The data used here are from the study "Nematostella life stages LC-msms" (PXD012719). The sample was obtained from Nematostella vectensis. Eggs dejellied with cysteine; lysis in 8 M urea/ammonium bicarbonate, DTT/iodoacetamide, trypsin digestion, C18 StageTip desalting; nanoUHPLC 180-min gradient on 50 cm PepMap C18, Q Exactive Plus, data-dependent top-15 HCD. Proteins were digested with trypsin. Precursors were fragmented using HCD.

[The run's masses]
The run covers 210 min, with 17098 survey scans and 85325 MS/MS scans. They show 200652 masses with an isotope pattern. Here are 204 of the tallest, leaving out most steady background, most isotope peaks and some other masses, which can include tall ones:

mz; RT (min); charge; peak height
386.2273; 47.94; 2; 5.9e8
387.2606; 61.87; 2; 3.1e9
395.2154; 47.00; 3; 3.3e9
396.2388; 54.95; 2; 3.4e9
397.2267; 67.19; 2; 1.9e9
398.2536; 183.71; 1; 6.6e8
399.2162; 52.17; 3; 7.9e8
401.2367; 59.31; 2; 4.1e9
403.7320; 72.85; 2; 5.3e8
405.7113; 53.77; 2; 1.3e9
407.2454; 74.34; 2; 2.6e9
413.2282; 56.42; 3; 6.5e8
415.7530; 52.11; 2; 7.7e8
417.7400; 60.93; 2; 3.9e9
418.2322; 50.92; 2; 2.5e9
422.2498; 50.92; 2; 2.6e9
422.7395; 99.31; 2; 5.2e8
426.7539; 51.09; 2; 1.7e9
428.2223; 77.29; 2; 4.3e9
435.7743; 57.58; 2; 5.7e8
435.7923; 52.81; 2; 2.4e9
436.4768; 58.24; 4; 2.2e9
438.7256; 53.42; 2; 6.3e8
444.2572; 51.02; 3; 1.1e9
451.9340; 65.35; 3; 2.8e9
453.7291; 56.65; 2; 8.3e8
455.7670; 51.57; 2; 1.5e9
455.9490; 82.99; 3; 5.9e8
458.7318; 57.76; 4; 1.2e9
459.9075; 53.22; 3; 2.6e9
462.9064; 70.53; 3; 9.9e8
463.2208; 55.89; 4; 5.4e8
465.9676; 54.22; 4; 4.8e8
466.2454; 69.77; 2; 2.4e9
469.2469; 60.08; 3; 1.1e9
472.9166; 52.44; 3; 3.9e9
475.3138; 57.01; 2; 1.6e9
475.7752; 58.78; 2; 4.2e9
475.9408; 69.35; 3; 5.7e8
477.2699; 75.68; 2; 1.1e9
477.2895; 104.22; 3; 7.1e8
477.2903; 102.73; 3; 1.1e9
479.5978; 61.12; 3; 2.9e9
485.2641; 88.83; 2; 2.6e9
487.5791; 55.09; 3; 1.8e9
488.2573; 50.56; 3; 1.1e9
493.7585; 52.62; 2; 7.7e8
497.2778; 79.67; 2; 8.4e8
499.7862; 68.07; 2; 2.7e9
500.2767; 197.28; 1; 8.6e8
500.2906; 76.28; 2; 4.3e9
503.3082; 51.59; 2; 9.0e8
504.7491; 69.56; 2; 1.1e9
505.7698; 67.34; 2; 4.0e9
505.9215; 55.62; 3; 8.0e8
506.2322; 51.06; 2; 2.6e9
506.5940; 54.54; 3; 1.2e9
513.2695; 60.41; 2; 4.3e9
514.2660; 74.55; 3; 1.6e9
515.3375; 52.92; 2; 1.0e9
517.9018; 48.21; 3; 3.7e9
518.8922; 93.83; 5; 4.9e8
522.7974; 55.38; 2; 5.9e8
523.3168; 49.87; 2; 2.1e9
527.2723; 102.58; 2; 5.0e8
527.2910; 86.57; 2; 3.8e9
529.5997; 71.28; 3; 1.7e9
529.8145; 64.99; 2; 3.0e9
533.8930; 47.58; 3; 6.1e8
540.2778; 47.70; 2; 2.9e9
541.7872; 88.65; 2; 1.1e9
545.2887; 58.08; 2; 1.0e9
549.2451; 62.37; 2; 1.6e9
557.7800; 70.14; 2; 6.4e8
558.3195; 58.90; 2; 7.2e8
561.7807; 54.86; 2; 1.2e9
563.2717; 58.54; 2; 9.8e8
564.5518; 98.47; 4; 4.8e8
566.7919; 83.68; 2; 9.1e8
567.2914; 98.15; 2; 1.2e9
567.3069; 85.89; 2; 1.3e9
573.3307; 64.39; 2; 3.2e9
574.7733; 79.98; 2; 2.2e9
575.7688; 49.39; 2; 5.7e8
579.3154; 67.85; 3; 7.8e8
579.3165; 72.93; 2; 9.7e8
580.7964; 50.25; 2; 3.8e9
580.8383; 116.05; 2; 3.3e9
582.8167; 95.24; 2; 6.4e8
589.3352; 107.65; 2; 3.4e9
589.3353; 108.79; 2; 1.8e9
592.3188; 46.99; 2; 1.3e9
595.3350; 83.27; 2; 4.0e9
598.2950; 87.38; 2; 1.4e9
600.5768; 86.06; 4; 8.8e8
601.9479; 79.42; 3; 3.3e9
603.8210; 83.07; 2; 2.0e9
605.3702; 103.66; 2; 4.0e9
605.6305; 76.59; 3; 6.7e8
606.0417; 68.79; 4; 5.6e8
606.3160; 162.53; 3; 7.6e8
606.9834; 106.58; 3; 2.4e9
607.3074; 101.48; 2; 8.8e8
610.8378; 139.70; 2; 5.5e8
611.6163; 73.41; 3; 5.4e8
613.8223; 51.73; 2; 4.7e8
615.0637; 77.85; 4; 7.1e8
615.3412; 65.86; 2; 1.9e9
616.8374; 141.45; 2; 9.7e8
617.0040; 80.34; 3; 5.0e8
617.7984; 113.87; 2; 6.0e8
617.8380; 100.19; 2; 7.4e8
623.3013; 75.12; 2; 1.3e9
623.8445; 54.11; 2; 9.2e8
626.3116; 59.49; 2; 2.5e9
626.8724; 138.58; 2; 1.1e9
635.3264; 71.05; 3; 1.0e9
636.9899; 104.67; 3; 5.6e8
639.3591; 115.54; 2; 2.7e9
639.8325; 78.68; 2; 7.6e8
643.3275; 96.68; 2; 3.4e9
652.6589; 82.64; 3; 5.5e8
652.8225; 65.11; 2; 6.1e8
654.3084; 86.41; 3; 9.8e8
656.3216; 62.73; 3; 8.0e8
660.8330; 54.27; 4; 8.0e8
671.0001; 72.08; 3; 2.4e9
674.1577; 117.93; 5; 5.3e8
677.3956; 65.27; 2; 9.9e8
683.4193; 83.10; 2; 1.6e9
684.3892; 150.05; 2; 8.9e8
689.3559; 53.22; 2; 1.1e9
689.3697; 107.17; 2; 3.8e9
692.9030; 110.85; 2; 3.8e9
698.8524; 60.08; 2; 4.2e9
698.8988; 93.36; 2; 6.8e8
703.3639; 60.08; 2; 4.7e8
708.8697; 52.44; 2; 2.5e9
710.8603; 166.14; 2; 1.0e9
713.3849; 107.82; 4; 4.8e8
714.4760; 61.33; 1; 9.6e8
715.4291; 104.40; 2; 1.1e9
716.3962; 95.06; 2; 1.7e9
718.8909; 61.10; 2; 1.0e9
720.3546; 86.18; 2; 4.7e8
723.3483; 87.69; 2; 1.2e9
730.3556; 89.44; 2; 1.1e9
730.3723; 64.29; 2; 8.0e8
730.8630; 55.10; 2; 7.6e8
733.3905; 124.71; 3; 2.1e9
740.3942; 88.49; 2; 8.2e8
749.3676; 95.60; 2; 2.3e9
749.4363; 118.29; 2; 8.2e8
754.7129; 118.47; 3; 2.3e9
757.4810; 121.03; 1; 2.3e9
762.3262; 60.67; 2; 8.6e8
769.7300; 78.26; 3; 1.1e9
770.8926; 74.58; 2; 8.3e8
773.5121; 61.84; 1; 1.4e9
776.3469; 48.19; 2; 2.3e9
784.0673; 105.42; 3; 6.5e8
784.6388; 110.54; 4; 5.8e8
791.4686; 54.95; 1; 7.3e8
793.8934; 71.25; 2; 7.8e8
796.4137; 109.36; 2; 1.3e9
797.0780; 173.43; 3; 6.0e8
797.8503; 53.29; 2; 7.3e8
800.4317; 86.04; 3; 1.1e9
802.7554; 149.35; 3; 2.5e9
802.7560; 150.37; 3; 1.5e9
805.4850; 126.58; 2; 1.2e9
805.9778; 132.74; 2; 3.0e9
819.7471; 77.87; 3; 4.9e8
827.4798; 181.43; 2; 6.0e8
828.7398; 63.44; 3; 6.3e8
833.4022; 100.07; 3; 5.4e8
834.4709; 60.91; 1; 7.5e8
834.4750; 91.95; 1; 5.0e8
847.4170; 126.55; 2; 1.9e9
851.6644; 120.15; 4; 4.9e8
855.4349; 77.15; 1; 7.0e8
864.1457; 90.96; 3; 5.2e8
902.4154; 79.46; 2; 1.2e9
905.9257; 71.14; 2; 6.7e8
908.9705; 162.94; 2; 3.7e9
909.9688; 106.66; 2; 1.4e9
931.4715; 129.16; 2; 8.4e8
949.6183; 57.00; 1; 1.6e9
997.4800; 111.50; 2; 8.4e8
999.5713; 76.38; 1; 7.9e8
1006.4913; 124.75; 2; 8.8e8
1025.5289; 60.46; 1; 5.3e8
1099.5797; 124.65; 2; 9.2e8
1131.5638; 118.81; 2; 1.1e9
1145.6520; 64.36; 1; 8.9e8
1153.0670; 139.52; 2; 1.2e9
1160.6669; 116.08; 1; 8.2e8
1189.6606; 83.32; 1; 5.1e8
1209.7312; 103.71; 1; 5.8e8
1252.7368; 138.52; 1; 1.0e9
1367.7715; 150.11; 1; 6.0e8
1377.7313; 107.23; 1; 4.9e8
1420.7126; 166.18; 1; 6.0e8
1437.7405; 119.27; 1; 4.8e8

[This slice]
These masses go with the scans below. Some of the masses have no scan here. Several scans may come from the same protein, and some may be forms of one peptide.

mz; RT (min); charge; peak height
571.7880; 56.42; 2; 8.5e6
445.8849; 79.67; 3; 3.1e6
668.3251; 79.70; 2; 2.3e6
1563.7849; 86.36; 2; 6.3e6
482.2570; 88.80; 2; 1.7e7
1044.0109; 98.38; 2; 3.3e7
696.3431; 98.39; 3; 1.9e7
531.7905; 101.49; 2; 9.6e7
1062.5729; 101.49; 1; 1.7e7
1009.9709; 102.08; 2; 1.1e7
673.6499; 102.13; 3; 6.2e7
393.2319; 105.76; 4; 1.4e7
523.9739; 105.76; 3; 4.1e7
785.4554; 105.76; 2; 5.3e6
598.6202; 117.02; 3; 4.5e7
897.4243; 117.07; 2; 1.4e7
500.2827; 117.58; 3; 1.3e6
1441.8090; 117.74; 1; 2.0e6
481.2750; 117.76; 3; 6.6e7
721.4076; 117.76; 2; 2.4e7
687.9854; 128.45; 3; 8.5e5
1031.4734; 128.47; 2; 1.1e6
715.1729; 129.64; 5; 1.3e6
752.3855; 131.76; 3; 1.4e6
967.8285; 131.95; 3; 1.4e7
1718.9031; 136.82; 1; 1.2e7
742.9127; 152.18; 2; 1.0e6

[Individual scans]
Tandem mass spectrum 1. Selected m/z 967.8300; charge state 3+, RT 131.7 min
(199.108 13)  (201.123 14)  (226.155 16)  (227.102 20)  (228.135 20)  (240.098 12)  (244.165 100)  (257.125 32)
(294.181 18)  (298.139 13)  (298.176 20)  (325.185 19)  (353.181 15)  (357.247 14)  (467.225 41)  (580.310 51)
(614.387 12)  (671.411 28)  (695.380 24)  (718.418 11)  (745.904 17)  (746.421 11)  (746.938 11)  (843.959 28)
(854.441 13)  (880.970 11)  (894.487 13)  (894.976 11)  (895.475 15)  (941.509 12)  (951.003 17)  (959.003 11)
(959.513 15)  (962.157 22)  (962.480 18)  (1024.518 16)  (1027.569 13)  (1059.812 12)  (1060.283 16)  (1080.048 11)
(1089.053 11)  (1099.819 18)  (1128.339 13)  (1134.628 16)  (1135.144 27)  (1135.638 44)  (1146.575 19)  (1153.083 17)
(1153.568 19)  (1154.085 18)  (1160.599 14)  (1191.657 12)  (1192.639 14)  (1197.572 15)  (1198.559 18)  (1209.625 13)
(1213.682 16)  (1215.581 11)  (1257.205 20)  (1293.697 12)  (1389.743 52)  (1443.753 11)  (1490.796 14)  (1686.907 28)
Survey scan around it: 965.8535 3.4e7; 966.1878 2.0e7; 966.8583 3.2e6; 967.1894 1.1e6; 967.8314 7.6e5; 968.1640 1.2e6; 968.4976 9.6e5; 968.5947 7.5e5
Assignments: y2 +PK (244.165); y3 +I (357.247); y12 (1389.743); y12++ (695.380); y13 +T (1490.796); y13++ (745.904); y15 +PV (1686.907); y15++ (843.959); y16++ +T (894.487); y17++ +E (959.003); y18++ +M (1024.518); y20++ +EQ (1153.083); y21++ +L (1209.625); b3 +QGA (257.125); b8 (854.441); b11 +MET (1215.581); y2-H2O (226.155); y19-NH3++ (1080.048); b3-NH3 (240.098); b4-NH3 (353.181); b5-NH3 (467.225); b6-NH3 (580.310); b11-H2O (1197.572); b11-NH3 (1198.559); precursor-NH3+++ (962.157); internal-TP (199.108); internal-VT (201.123); internal-PE (227.102); internal-LN (228.135); internal-PEA (298.139); internal-TPV (298.176); y17++ iso1 (959.513)
Suggested sequence: QGALNLEQMETPVTPEAMKELFSIPK, 90%
Source protein: phosphoenolpyruvate carboxykinase (GTP) (NEMVEDRAFT_v1g166171, A7S417)

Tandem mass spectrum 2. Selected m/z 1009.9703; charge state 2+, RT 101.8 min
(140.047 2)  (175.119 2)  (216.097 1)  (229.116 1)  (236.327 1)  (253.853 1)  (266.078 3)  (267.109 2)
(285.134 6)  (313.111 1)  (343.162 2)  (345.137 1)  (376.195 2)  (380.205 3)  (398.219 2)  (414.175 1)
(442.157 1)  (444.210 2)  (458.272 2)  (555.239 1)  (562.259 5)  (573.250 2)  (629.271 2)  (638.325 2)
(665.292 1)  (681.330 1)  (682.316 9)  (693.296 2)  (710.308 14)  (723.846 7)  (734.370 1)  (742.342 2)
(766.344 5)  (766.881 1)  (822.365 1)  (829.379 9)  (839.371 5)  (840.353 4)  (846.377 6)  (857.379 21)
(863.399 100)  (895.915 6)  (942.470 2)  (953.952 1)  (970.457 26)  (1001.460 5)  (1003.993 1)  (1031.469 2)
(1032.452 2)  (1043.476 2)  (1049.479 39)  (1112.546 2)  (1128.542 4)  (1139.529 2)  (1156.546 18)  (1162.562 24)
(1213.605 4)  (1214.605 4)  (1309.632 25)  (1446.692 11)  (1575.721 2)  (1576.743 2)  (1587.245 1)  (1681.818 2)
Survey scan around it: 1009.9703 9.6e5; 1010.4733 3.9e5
Assignments: y1 +R (175.119); y3 +NS (376.195); y5 +GE (562.259); y7 +GF (766.344); y8 +P (863.399); y9 +W (1049.479); y10 +L (1162.562); y11 +F (1309.632); y12 +H (1446.692); y12++ (723.846); y13 +E (1575.721); y15++ +NT (895.915); b2 +LD (229.116); b3 +N (343.162); b4 +T (444.210); b5 +E (573.250); b6 +H (710.308); b7 +F (857.379); b8 +L (970.457); b9 +W (1156.546); b14++ (822.365); y8-NH3 (846.377); y9-H2O (1031.469); y9-NH3 (1032.452); b5-H2O (555.239); b7-H2O (839.371); b7-NH3 (840.353); b9-NH3 (1139.529); a6 (682.316); a7 (829.379); a8 (942.470); a9 (1128.542); precursor-NH3++ (1001.460); internal-NT (216.097); internal-EH (267.109); internal-HF (285.134); internal-NTE (345.137); internal-HFL (398.219); internal-EHF (414.175)
Suggested sequence: LDNTEHFLWPGFGENSR, 99%
Source protein: phosphoenolpyruvate carboxykinase (GTP) (NEMVEDRAFT_v1g166171, A7S417)

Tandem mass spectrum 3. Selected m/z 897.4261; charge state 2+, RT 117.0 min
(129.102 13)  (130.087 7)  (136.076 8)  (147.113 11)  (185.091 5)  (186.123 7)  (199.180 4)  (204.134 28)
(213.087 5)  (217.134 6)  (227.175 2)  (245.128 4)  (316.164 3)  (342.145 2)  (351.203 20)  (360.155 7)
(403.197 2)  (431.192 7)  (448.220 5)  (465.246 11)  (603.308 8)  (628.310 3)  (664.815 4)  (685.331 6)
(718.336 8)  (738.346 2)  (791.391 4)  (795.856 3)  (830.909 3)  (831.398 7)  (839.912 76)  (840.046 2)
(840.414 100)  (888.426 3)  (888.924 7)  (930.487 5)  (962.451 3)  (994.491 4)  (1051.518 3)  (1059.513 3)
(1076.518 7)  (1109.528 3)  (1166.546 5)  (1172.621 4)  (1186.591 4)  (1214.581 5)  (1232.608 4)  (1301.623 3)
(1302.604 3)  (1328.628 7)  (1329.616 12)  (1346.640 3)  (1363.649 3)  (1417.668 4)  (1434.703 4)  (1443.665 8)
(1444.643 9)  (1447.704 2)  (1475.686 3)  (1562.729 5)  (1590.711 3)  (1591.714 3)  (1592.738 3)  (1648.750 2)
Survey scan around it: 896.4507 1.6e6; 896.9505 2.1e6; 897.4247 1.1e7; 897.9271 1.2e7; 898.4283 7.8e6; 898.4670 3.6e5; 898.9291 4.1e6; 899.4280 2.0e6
Assignments: y1 +K (147.113); y2 +G (204.134); y3 +F (351.203); y4 +N (465.246); y5 +Y (628.310); y6 +G (685.331); y9 +PFF (1076.518); y10 +R (1232.608); y11 +M (1363.649); y12 +A (1434.703); y13++ +F (791.391); y14++ +P (839.912); b2 +DP (213.087); b3 +F (360.155); b4 +A (431.192); b6 +MR (718.336); b8 +PF (962.451); b9 +F (1109.528); b10 +G (1166.546); b11 +Y (1329.616); b12 +N (1443.665); b13 +F (1590.711); b13++ (795.856); y1-H2O (129.102); y1-NH3 (130.087); y2-H2O (186.123); y4-NH3 (448.220); y11-NH3 (1346.640); y12-NH3 (1417.668); y14-NH3++ (831.398); b3-H2O (342.145); a2 (185.091); a4 (403.197); a13 (1562.729); precursor-H2O++ (888.426); precursor-NH3++ (888.924); internal-PF-CO (217.134); internal-PF (245.128); internal-PFA (316.164); internal-PFAMR (603.308); imm Y (136.076); y14++ iso1 (840.414); b13 iso1 (1591.714)
Suggested sequence: DPFAMRPFFGYNFGK, 99%
Source protein: phosphoenolpyruvate carboxykinase (GTP) (NEMVEDRAFT_v1g166171, A7S417)

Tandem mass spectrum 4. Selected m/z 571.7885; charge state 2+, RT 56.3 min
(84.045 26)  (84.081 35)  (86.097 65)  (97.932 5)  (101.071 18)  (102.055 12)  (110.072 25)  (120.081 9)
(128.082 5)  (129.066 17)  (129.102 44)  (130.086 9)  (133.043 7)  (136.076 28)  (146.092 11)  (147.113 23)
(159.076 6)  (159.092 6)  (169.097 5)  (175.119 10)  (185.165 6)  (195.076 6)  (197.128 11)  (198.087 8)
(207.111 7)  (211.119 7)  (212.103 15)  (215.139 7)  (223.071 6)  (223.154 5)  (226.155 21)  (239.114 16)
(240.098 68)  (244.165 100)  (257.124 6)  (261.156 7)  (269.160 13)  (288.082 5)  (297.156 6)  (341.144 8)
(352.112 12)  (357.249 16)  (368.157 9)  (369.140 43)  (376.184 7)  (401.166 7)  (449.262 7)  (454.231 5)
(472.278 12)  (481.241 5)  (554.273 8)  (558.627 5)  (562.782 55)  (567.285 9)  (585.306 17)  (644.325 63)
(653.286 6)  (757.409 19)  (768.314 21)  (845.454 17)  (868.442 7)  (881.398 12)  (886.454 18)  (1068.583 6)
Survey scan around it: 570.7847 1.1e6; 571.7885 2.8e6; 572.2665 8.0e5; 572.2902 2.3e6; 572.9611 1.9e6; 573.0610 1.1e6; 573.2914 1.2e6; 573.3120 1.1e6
Assignments: y1 +K (147.113); y2 +P (244.165); y3 +L (357.249); y4 +D (472.278); y6 +GD (644.325); y7 +I (757.409); y8 +E (886.454); b2 +QQ (257.124); y1-H2O (129.102); y1-NH3 (130.086); y2-H2O (226.155); y8-H2O (868.442); b2-H2O (239.114); b2-NH3 (240.098); b3-H2O (368.157); b3-NH3 (369.140); b4-H2O (481.241); b6-H2O (653.286); b7-H2O (768.314); b8-H2O (881.398); a1 (101.071); precursor-H2O++ (562.782); internal-GDD (288.082); internal-IGDD (401.166); imm E-H2O (84.045); imm K-NH3 (84.081); imm L/I (86.097); imm E (102.055)
Suggested sequence: QQEIGDDLPK, 99%
Source protein: phosphoenolpyruvate carboxykinase (GTP) (NEMVEDRAFT_v1g166171, A7S417)

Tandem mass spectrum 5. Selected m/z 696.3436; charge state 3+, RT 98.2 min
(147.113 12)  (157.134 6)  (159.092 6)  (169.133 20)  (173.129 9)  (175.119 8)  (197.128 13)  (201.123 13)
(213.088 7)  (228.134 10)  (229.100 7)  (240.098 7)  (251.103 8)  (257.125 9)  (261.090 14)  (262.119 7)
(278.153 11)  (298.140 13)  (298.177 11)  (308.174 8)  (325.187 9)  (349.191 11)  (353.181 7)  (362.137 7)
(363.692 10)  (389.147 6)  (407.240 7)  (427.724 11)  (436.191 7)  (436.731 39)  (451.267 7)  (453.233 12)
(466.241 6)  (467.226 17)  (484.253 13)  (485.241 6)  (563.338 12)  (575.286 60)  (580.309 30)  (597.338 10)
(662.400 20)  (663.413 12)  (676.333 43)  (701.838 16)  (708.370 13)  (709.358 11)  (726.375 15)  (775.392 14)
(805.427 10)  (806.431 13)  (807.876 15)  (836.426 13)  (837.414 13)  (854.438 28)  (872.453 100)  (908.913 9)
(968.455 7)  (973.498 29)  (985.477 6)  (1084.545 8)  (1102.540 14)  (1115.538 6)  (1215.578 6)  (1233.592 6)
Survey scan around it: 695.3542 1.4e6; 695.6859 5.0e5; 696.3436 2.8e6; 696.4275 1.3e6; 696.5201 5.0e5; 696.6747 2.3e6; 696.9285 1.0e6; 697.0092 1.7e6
Relative to scan 1, the neutral mass is about 814.46 Da lighter. The peaks in common include that scan's b3, b8 and b11. Shifted by that mass, divided by the ion's charge: that scan's y12 to 575.286 (y5 here), y13 to 676.333 (y6 here), y15 to 872.453 (y8 here), y15++ to 436.731 (y8++ here).
Assignments: y1 +K (147.113); y2 +M (278.153); y3 +A (349.191); y5 +PE (575.286); y6 +T (676.333); y7 +V (775.392); y8 +P (872.453); y8++ (436.731); y9 +T (973.498); y10 +E (1102.540); y11 +M (1233.592); b3 +QGA (257.125); b5 +LN (484.253); b6 +L (597.338); b7 +E (726.375); b8 +Q (854.438); b9 +M (985.477); b11 +ET (1215.578); y8-H2O++ (427.724); y10-H2O (1084.545); b3-NH3 (240.098); b4-NH3 (353.181); b5-H2O (466.241); b5-NH3 (467.226); b6-NH3 (580.309); b7-H2O (708.370); b7-NH3 (709.358); b8-H2O (836.426); b8-NH3 (837.414); b9-NH3 (968.455); internal-PV-CO (169.133); internal-VT-CO (173.129); internal-PV (197.128); internal-VT (201.123); internal-LN (228.134); internal-ME (261.090); internal-PEA (298.140); internal-TPV (298.177); internal-MET (362.137); internal-EQM (389.147)
Suggested sequence: QGALNLEQMETPVTPEAMK, 99%
Source protein: phosphoenolpyruvate carboxykinase (GTP) (NEMVEDRAFT_v1g166171, A7S417)

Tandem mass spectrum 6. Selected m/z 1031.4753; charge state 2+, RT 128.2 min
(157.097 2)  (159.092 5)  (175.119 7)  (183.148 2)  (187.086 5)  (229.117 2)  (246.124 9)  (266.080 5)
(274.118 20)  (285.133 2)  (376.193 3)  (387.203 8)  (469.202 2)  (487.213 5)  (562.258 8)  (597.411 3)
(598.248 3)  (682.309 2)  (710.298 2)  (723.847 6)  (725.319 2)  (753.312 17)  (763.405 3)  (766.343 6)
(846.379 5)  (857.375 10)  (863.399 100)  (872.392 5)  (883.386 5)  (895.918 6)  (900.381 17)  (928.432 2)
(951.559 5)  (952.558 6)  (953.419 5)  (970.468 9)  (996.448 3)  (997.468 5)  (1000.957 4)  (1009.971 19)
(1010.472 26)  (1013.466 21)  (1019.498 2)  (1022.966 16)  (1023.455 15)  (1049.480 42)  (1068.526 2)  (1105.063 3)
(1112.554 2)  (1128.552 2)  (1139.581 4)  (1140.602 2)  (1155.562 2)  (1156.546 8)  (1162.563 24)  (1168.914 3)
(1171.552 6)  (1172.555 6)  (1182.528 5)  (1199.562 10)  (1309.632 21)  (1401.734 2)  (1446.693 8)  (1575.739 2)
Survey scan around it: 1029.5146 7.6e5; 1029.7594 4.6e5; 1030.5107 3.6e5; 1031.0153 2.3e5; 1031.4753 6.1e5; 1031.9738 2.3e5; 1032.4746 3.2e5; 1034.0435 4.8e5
Against scan 2, this peptide measures about 43.01 Da heavier. Recurring here: that scan's y8, y9, y10, y11, y12, y12++, y13 and y15++. Shifted by that mass: scan 2's b4 to 487.213, b6 to 753.312, b7 to 900.381, b8 to 1013.466, b9 to 1199.562.
Assignments: y1 +R (175.119); y3 +NS (376.193); y5 +GE (562.258); y7 +GF (766.343); y8 +P (863.399); y9 +W (1049.480); y10 +L (1162.563); y11 +F (1309.632); y12 +H (1446.693); y12++ (723.847); y13 +E (1575.739); y15++ +NT (895.918); y16++ +D (953.419); b1 +[+43.0058]-L (157.097); b4 +DNT (487.213); b6 +EH (753.312); b7 +F (900.381); b8 +L (1013.466); b9 +W (1199.562); y8-NH3 (846.379); b4-H2O (469.202); b5-H2O (598.248); b8-NH3 (996.448); b9-NH3 (1182.528); a6 (725.319); a7 (872.392); a9 (1171.552); precursor-NH3++ (1022.966); internal-HF (285.133); imm W (159.092); a9 iso1 (1172.555)
Suggested sequence: [+43.0058]-LDNTEHFLWPGFGENSR, 85% / another sequence or form, 15%
Source protein: phosphoenolpyruvate carboxykinase (GTP) (NEMVEDRAFT_v1g166171, A7S417)

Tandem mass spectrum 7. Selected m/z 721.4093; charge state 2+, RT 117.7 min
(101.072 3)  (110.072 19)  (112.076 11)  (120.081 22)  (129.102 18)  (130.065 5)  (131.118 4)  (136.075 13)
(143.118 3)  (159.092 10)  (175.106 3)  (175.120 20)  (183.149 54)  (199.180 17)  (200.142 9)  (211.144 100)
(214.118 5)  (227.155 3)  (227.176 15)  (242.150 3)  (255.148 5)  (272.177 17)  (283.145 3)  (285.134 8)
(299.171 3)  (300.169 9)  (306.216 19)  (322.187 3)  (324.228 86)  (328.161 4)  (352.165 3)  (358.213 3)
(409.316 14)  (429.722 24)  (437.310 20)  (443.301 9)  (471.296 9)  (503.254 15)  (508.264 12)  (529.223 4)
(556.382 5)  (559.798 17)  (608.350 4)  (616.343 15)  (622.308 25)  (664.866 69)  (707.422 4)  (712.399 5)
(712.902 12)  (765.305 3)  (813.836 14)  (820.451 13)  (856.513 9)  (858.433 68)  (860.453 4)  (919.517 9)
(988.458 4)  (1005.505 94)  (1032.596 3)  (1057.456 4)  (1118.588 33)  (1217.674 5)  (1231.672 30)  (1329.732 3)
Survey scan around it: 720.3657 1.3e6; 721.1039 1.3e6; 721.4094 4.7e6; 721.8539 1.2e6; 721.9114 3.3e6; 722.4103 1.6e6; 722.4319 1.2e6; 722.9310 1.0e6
Assignments: y1 +R (175.120); y2 +F (322.187); y3 +W (508.264); y4 +N (622.308); y6 +HV (858.433); y6++ (429.722); y7 +F (1005.505); y7++ (503.254); y8 +I (1118.588); y8++ (559.798); y9 +L (1231.672); y9++ (616.343); y10++ +P (664.866); b2 +LP (211.144); b3 +L (324.228); b4 +I (437.310); b3-H2O (306.216); a2 (183.149); a4 (409.316); precursor-H2O++ (712.399); internal-LI-CO (199.180); internal-VN (214.118); internal-LI (227.176); internal-FH (285.134); internal-PLIF (471.296); internal-PLIFH (608.350); internal-PLIFHV (707.422); imm H (110.072); imm F (120.081); imm W (159.092)
Suggested sequence: LPLIFHVNWFR, 99%
Source protein: phosphoenolpyruvate carboxykinase (GTP) (NEMVEDRAFT_v1g166171, A7S417)

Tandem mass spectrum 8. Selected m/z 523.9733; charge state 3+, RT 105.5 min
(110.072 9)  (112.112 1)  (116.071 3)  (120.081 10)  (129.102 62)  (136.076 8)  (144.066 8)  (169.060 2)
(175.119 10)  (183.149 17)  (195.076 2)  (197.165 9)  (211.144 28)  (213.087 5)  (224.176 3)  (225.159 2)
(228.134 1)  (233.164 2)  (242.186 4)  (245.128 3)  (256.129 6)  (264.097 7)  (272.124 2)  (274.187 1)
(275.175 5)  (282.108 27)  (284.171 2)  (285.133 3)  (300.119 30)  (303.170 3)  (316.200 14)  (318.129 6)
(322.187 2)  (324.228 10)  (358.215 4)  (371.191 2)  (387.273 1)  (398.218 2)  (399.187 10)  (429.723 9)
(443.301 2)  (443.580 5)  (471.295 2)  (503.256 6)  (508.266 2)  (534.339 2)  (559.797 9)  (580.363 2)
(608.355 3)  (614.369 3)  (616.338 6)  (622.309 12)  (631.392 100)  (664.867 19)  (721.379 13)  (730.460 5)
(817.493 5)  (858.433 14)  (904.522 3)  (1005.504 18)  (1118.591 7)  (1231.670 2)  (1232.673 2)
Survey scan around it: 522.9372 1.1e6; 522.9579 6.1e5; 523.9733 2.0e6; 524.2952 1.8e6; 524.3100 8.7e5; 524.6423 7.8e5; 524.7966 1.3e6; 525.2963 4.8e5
Against scan 7, this peptide measures about 128.09 Da heavier. The peaks in common include scan 7's y6++, y7, y7++, y8, y8++, y9, y9++ and y10++.
Assignments: y1 +R (175.119); y2 +F (322.187); y3 +W (508.266); y4 +N (622.309); y5 +V (721.379); y6 +H (858.433); y6++ (429.723); y7 +F (1005.504); y7++ (503.256); y8 +I (1118.591); y8++ (559.797); y9 +L (1231.670); y9++ (616.338); y10++ +P (664.867); y10+++ (443.580); b2 +KL (242.186); b2-H2O (224.176); b2-NH3 (225.159); internal-LPL (324.228); internal-IFH (398.218); internal-PLIF (471.295); internal-PLIFH (608.355); imm H (110.072); imm F (120.081); y9 iso1 (1232.673)
Suggested sequence: KLPLIFHVNWFR, 99%
Source protein: phosphoenolpyruvate carboxykinase (GTP) (NEMVEDRAFT_v1g166171, A7S417)

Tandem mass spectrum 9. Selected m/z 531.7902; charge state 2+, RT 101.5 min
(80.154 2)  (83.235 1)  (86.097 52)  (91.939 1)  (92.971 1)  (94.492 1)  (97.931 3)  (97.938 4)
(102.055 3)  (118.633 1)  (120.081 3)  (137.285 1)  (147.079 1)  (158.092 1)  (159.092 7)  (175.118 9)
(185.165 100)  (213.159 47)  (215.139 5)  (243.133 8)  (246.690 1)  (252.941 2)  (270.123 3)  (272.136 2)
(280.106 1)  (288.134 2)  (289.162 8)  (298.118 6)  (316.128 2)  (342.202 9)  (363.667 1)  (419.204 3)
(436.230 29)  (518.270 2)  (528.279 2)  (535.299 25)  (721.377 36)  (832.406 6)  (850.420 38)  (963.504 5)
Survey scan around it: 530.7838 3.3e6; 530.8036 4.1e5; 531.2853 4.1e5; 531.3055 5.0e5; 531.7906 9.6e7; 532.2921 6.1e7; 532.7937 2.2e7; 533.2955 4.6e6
Assignments: y1 +R (175.118); y2 +N (289.162); y3 +F (436.230); y4 +V (535.299); y5 +W (721.377); y6 +E (850.420); y7 +L (963.504); b2 +VL (213.159); b3 +E (342.202); b4 +W (528.279); y1-NH3 (158.092); y2-NH3 (272.136); y3-NH3 (419.204); y4-NH3 (518.270); y6-H2O (832.406); a2 (185.165); internal-LE-CO (215.139); internal-LE (243.133); internal-EW-CO (288.134); internal-EW-H2O (298.118); internal-EW (316.128); imm L/I (86.097); imm E (102.055); imm F (120.081); imm W (159.092)
Suggested sequence: VLEWVFNR, 99%
Source protein: phosphoenolpyruvate carboxykinase (GTP) (NEMVEDRAFT_v1g166171, A7S417)

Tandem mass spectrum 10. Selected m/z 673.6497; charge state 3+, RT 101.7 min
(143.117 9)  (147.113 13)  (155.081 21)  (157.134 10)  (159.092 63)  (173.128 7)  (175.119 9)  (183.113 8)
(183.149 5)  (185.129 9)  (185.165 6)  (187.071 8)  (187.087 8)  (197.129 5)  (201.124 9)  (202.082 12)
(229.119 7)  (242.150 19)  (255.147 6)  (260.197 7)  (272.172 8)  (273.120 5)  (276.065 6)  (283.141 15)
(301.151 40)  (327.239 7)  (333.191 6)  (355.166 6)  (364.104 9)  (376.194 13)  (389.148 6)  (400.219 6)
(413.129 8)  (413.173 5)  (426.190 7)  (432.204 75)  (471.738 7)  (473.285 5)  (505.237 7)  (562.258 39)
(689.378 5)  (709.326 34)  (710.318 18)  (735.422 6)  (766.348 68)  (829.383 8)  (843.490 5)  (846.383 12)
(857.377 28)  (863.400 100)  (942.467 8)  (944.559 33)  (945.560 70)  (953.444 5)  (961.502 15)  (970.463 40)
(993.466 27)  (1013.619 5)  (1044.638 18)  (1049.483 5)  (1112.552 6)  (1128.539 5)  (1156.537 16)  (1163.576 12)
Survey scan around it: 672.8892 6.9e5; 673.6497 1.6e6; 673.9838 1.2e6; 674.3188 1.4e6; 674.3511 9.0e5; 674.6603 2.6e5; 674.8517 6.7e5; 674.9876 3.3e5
The same neutral mass as scan 2, at another charge and at about the same time. The peaks in common include scan 2's b8, b9, y1, y3, y5, y7, y8 and y9.
Assignments: y1 +R (175.119); y3 +NS (376.194); y4 +E (505.237); y5 +G (562.258); y6 +F (709.326); y6++ (355.166); y7 +G (766.348); y8 +P (863.400); y8++ (432.204); y9 +W (1049.483); b2 +LD (229.119); b7 (857.377); b8 +L (970.463); b9 +W (1156.537); y5-NH3++ (273.120); a2 (201.124); a7 (829.383); a8 (942.467); internal-PG (155.081); internal-GE (187.071); internal-NS (202.082); imm W (159.092)
Suggested sequence: LDNTEHFLWPGFGENSR, 99%
Source protein: phosphoenolpyruvate carboxykinase (GTP) (NEMVEDRAFT_v1g166171, A7S417)

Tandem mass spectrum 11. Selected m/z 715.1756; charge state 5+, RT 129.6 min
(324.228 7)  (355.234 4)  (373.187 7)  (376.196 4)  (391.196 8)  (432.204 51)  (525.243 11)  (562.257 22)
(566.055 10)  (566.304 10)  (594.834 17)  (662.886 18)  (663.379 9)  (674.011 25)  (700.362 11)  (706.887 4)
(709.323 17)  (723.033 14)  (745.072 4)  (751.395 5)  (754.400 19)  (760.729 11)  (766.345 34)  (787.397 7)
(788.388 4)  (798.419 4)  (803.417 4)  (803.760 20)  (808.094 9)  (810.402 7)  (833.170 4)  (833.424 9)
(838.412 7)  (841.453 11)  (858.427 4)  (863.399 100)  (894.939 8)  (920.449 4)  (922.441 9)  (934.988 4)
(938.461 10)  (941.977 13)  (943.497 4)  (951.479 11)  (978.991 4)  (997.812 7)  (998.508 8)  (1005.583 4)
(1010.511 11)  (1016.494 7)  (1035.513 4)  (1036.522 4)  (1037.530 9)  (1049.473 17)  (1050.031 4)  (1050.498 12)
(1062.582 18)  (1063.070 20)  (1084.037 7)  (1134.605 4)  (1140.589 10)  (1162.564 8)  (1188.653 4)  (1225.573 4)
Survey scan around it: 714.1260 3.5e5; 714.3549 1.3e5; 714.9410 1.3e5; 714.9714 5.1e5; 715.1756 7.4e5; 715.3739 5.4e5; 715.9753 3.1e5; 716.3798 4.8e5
Assignments: y3 +NSR (376.196); y5 +GE (562.257); y6 +F (709.323); y7 +G (766.345); y8 +P (863.399); y8++ (432.204); y9 +W (1049.473); y9++ (525.243); y10 +L (1162.564); b17++ (1062.582); b18+++ +H (754.400); b19+++ +F (803.417); internal-LPL (324.228)
Suggested sequence: KLPLIFHVNWFRLDNTEHFLWPGFGENSR isolated at M+2, 80% / another sequence or form, 20%
Source protein: phosphoenolpyruvate carboxykinase (GTP) (NEMVEDRAFT_v1g166171, A7S417), if the peptide is right

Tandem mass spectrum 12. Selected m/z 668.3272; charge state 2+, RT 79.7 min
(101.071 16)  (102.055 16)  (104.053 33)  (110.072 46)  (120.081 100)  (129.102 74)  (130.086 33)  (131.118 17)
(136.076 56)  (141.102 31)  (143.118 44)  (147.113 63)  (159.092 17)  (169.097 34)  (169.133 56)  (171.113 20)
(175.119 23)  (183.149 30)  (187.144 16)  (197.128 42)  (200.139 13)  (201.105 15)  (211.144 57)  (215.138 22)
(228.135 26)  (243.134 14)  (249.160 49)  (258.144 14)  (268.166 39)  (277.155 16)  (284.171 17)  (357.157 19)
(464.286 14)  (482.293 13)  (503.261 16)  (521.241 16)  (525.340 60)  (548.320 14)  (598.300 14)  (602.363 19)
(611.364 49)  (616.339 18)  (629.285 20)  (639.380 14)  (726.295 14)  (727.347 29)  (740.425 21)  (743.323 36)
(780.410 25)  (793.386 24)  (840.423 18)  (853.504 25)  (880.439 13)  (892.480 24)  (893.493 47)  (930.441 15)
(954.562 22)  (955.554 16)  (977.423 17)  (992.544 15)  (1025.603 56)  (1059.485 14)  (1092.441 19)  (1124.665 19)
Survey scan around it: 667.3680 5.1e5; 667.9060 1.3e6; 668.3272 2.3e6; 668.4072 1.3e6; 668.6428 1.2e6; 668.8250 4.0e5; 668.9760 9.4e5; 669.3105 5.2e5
Assignments: y1 +K (147.113); y6 (793.386); y7 +H (930.441); y8 +E (1059.485); b2 +YL (277.155); y1-H2O (129.102); y1-NH3 (130.086); y2-H2O (258.144); y8-H2O++ (521.241); a2 (249.160); imm E (102.055); imm M (104.053); imm H (110.072); imm Y (136.076); imm W (159.092)
Suggested sequence: YLEHWLSMEK, 90%
Source protein: phosphoenolpyruvate carboxykinase (GTP) (NEMVEDRAFT_v1g166171, A7S417)
Apparently also in the isolation window: APMQGIELADSFNC[+57.0215]NAHK, charge 3, m/z 668.31; its peaks: b2 (169.097); y2 (284.171); b6 (598.300); y6 (743.323); b8 (840.423); y8 (977.423); y9 (1092.441)

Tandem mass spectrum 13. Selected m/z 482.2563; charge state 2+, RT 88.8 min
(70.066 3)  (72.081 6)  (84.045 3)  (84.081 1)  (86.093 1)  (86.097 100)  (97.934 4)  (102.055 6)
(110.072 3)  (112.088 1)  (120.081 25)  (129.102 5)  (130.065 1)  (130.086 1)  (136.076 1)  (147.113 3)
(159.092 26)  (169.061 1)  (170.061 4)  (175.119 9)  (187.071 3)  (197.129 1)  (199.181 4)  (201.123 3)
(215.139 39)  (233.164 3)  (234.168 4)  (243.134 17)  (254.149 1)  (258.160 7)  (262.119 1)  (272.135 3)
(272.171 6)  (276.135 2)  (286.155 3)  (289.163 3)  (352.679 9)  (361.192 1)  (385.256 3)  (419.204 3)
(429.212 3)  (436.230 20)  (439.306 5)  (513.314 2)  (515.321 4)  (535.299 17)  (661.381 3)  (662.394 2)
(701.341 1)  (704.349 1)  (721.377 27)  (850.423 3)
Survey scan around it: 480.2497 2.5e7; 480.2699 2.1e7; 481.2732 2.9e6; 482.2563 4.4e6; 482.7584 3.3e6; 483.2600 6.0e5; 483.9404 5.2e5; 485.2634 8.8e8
Compared with scan 9, this peptide measures about 99.07 Da lighter. Shared peaks include that scan's y1, y2, y3, y4, y5 and y6. Moved by the same mass: scan 9's b3 to 243.134 (b2 here), b4 to 429.212 (b3 here).
Assignments: y1 +R (175.119); y2 +N (289.163); y3 +F (436.230); y4 +V (535.299); y5 +W (721.377); y5++ (361.192); y6 +E (850.423); b2 +LE (243.134); b3 +W (429.212); y2-NH3 (272.135); y3-NH3 (419.204); y5-NH3 (704.349); y5-NH3++ (352.679); a2 (215.139); internal-WV-CO (258.160); internal-FN (262.119); internal-WV (286.155); imm V (72.081); imm E-H2O (84.045); imm L/I (86.097); imm E (102.055); imm R-NH3 (112.088); imm F (120.081); imm W (159.092)
Suggested sequence: LEWVFNR, 99%
Source protein: phosphoenolpyruvate carboxykinase (GTP) (NEMVEDRAFT_v1g166171, A7S417)

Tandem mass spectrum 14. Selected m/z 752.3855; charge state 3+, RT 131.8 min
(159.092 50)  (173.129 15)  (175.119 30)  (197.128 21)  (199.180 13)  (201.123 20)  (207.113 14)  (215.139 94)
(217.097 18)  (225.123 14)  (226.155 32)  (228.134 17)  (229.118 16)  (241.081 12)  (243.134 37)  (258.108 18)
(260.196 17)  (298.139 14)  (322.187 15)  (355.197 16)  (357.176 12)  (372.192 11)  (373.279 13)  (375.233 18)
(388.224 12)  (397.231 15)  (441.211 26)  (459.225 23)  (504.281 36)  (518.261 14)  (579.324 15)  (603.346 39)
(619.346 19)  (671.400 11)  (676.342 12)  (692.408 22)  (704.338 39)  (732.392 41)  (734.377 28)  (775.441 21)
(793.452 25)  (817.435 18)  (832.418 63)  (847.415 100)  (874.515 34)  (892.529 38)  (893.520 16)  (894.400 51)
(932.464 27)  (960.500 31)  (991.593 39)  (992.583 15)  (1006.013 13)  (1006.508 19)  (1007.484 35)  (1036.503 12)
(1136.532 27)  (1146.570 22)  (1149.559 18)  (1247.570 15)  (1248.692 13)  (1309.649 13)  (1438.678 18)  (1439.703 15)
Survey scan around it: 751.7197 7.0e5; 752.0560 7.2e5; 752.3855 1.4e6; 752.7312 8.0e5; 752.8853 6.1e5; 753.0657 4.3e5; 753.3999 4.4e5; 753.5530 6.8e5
Assignments: y1 +R (175.119); y3 +SL (375.233); y4 +E (504.281); y5 +V (603.346); y6 +E (732.392); y7 +D (847.415); y8 +L (960.500); y9 +W (1146.570); y10 +Y (1309.649); y11 +E (1438.678); y13++ +PK (832.418); y15++ +SI (932.464); y16++ +F (1006.013); b2 +EL (243.134); b2-H2O (225.123); b3-H2O (372.192); b4-H2O (459.225); a2 (215.139); internal-SI-CO (173.129); internal-SI (201.123); internal-PK (226.155); internal-LD (229.118); internal-PKE (355.197); internal-PKEY (518.261); internal-PKEYW (704.338); imm W (159.092); y16++ iso1 (1006.508)
Suggested sequence: ELFSIPKEYWLDEVESLR isolated at M+2, 99%
Source protein: phosphoenolpyruvate carboxykinase (GTP) (NEMVEDRAFT_v1g166171, A7S417)

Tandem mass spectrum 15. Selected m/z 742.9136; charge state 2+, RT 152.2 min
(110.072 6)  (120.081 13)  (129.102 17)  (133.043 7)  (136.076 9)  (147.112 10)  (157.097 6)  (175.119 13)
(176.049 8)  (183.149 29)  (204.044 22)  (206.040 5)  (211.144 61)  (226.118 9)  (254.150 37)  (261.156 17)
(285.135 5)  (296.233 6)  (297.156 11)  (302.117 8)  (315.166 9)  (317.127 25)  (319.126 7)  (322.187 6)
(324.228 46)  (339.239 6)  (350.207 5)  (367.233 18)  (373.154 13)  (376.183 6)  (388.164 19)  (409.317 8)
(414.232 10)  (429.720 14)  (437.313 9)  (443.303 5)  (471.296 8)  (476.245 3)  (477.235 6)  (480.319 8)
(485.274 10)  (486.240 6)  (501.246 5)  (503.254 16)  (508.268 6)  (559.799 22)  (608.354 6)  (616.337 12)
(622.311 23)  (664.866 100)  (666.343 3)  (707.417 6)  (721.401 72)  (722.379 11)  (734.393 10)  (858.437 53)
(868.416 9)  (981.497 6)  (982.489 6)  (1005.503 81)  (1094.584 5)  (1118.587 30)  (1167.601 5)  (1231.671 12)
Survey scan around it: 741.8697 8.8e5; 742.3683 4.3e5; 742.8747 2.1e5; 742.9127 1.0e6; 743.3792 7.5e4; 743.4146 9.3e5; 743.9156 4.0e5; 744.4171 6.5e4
Compared with scan 7, the neutral mass is about 43.01 Da heavier. The peaks in common include that scan's y6++, y7, y7++, y8, y8++, y9, y9++ and y10++. Shifted by that mass: scan 7's b2 to 254.150, b3 to 367.233, b4 to 480.319.
Assignments: y1 +R (175.119); y2 +F (322.187); y3 +W (508.268); y4 +N (622.311); y6 +HV (858.437); y6++ (429.720); y7 +F (1005.503); y7++ (503.254); y8 +I (1118.587); y8++ (559.799); y9 +L (1231.671); y9++ (616.337); y10++ +P (664.866); b1 +[+43.0058]-L (157.097); b2 +P (254.150); b3 +L (367.233); b4 +I (480.319); a1 (129.102); a3 (339.239); precursor-NH3++ (734.393); internal-PL-CO (183.149); internal-PL (211.144); internal-FH (285.135); internal-PLI (324.228); internal-PLIF (471.296); internal-PLIFH (608.354); imm H (110.072); imm F (120.081)
Suggested sequence: [+43.0058]-LPLIFHVNWFR, 80% / another sequence or form, 20%
Source protein: phosphoenolpyruvate carboxykinase (GTP) (NEMVEDRAFT_v1g166171, A7S417), if the peptide is right

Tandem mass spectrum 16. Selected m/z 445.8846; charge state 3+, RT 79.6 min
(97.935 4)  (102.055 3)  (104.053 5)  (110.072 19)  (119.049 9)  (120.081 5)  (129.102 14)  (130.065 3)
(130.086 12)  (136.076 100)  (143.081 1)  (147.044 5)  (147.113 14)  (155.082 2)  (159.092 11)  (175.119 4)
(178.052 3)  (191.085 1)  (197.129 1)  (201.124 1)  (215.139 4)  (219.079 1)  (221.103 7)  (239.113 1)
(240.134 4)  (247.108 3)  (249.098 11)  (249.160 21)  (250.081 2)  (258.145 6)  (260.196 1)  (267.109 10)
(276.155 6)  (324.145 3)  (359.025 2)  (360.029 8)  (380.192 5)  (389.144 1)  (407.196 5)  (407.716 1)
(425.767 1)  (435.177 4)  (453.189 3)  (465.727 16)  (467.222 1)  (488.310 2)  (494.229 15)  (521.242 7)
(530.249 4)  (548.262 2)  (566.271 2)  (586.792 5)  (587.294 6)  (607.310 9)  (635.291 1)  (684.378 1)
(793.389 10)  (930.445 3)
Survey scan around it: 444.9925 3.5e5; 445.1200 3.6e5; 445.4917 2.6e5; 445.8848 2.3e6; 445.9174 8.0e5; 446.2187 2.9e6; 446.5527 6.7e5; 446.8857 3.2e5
Same neutral mass as scan 12, in a different charge state and at about the same time. Recurring here: scan 12's y1, y6 and y7.
Assignments: y1 +K (147.113); y2 +E (276.155); y3 +M (407.196); y4 +S (494.229); y5 +L (607.310); y6 +W (793.389); y7 +H (930.445); y7++ (465.727); y8++ +E (530.249); y9++ +L (586.792); y1-H2O (129.102); y1-NH3 (130.086); y2-H2O (258.145); y8-H2O++ (521.242); a2 (249.160); internal-SM-CO (191.085); internal-LS (201.124); internal-SM (219.079); internal-EH-CO (239.113); internal-EH-H2O (249.098); internal-EH (267.109); internal-HW (324.145); internal-LEH (380.192); internal-EHW-H2O (435.177); internal-EHW (453.189); internal-LEHW (566.271); imm E (102.055); imm M (104.053); imm H (110.072); imm Y (136.076); imm W (159.092); y9++ iso1 (587.294)
Suggested sequence: YLEHWLSMEK, 99%
Source protein: phosphoenolpyruvate carboxykinase (GTP) (NEMVEDRAFT_v1g166171, A7S417)

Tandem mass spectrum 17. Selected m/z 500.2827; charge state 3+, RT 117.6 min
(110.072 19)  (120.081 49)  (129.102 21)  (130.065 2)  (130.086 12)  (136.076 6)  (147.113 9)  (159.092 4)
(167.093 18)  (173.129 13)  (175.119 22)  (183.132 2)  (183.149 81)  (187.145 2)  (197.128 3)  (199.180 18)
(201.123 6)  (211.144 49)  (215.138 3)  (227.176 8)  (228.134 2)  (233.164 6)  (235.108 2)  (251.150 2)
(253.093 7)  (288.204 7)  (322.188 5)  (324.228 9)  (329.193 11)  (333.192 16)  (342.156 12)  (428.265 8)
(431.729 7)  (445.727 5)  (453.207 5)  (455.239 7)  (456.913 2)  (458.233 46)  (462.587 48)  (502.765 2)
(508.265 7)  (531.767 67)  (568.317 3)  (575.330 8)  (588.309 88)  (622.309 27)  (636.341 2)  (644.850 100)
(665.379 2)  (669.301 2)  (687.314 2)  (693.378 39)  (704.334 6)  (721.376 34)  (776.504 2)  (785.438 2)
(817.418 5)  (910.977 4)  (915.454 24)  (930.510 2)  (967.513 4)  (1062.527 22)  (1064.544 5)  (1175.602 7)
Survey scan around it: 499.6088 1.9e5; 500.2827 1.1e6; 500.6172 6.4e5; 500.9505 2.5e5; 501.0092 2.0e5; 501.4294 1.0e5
Against scan 7, the neutral mass is about 57.02 Da heavier. The peaks in common include scan 7's b2, b3, y1, y2, y3 and y4. Moved by the same mass, divided by the ion's charge: that scan's y6 to 915.454, y6++ to 458.233, y7 to 1062.527, y7++ to 531.767, y8 to 1175.602.
Assignments: y1 +R (175.119); y2 +F (322.188); y3 +W (508.265); y4 +N (622.309); y5 +V (721.376); y6 +H[+57.0215] (915.454); y6++ (458.233); y7 +F (1062.527); y7++ (531.767); y8 +I (1175.602); y8++ (588.309); y9++ +L (644.850); y10++ +P (693.378); y10+++ (462.587); b2 +LP (211.144); b3 +L (324.228); y9-NH3++ (636.341); a2 (183.149); internal-LI-CO (199.180); internal-LI (227.176); internal-FH[+57.0215] (342.156); internal-IFH[+57.0215] (455.239); internal-PLIFH[+57.0215] (665.379); imm H (110.072); imm F (120.081); imm W (159.092)
Suggested sequence: LPLIFH[+57.0215]VNWFR, 90%
Source protein: phosphoenolpyruvate carboxykinase (GTP) (NEMVEDRAFT_v1g166171, A7S417)

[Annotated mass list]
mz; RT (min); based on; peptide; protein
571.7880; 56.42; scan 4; QQEIGDDLPK; phosphoenolpyruvate carboxykinase (GTP) (A7S417)
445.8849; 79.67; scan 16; YLEHWLSMEK; phosphoenolpyruvate carboxykinase (GTP) (A7S417)
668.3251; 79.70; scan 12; YLEHWLSMEK; phosphoenolpyruvate carboxykinase (GTP) (A7S417)
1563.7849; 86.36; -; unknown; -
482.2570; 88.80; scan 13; LEWVFNR; phosphoenolpyruvate carboxykinase (GTP) (A7S417)
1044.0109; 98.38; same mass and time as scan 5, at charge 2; QGALNLEQMETPVTPEAMK; phosphoenolpyruvate carboxykinase (GTP) (A7S417)
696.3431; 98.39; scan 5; QGALNLEQMETPVTPEAMK; phosphoenolpyruvate carboxykinase (GTP) (A7S417)
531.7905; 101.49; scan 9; VLEWVFNR; phosphoenolpyruvate carboxykinase (GTP) (A7S417)
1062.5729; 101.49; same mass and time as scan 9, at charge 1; VLEWVFNR; phosphoenolpyruvate carboxykinase (GTP) (A7S417)
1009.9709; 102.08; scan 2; LDNTEHFLWPGFGENSR; phosphoenolpyruvate carboxykinase (GTP) (A7S417)
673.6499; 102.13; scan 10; LDNTEHFLWPGFGENSR; phosphoenolpyruvate carboxykinase (GTP) (A7S417)
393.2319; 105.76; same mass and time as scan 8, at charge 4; KLPLIFHVNWFR; phosphoenolpyruvate carboxykinase (GTP) (A7S417)
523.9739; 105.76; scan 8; KLPLIFHVNWFR; phosphoenolpyruvate carboxykinase (GTP) (A7S417)
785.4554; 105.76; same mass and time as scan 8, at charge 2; KLPLIFHVNWFR; phosphoenolpyruvate carboxykinase (GTP) (A7S417)
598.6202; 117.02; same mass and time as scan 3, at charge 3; DPFAMRPFFGYNFGK; phosphoenolpyruvate carboxykinase (GTP) (A7S417)
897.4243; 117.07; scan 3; DPFAMRPFFGYNFGK; phosphoenolpyruvate carboxykinase (GTP) (A7S417)
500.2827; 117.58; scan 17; LPLIFH[+57.0215]VNWFR; phosphoenolpyruvate carboxykinase (GTP) (A7S417)
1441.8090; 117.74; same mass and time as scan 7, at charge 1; LPLIFHVNWFR; phosphoenolpyruvate carboxykinase (GTP) (A7S417)
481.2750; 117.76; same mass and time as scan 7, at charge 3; LPLIFHVNWFR; phosphoenolpyruvate carboxykinase (GTP) (A7S417)
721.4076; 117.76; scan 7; LPLIFHVNWFR; phosphoenolpyruvate carboxykinase (GTP) (A7S417)
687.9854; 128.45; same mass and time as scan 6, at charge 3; [+43.0058]-LDNTEHFLWPGFGENSR; phosphoenolpyruvate carboxykinase (GTP) (A7S417)
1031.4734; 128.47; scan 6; [+43.0058]-LDNTEHFLWPGFGENSR; phosphoenolpyruvate carboxykinase (GTP) (A7S417)
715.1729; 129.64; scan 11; KLPLIFHVNWFRLDNTEHFLWPGFGENSR isolated at M+2 (uncertain); phosphoenolpyruvate carboxykinase (GTP) (A7S417), if the peptide is right
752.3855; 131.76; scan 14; ELFSIPKEYWLDEVESLR isolated at M+2; phosphoenolpyruvate carboxykinase (GTP) (A7S417)
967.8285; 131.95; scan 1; QGALNLEQMETPVTPEAMKELFSIPK; phosphoenolpyruvate carboxykinase (GTP) (A7S417)
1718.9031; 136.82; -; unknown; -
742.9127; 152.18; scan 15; [+43.0058]-LPLIFHVNWFR (uncertain); phosphoenolpyruvate carboxykinase (GTP) (A7S417), if the peptide is right

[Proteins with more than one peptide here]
- Scans 1, 2, 3, 4, 5, 6, 7, 8, 9, 10, 12, 13, 14, 16 and 17: 11 peptides of phosphoenolpyruvate carboxykinase (GTP) (NEMVEDRAFT_v1g166171, A7S417). These scans cover residues 478-502, 507-543, 561-597 and 601-610 of its 627 residues. Scans 11 and 15 may belong here too.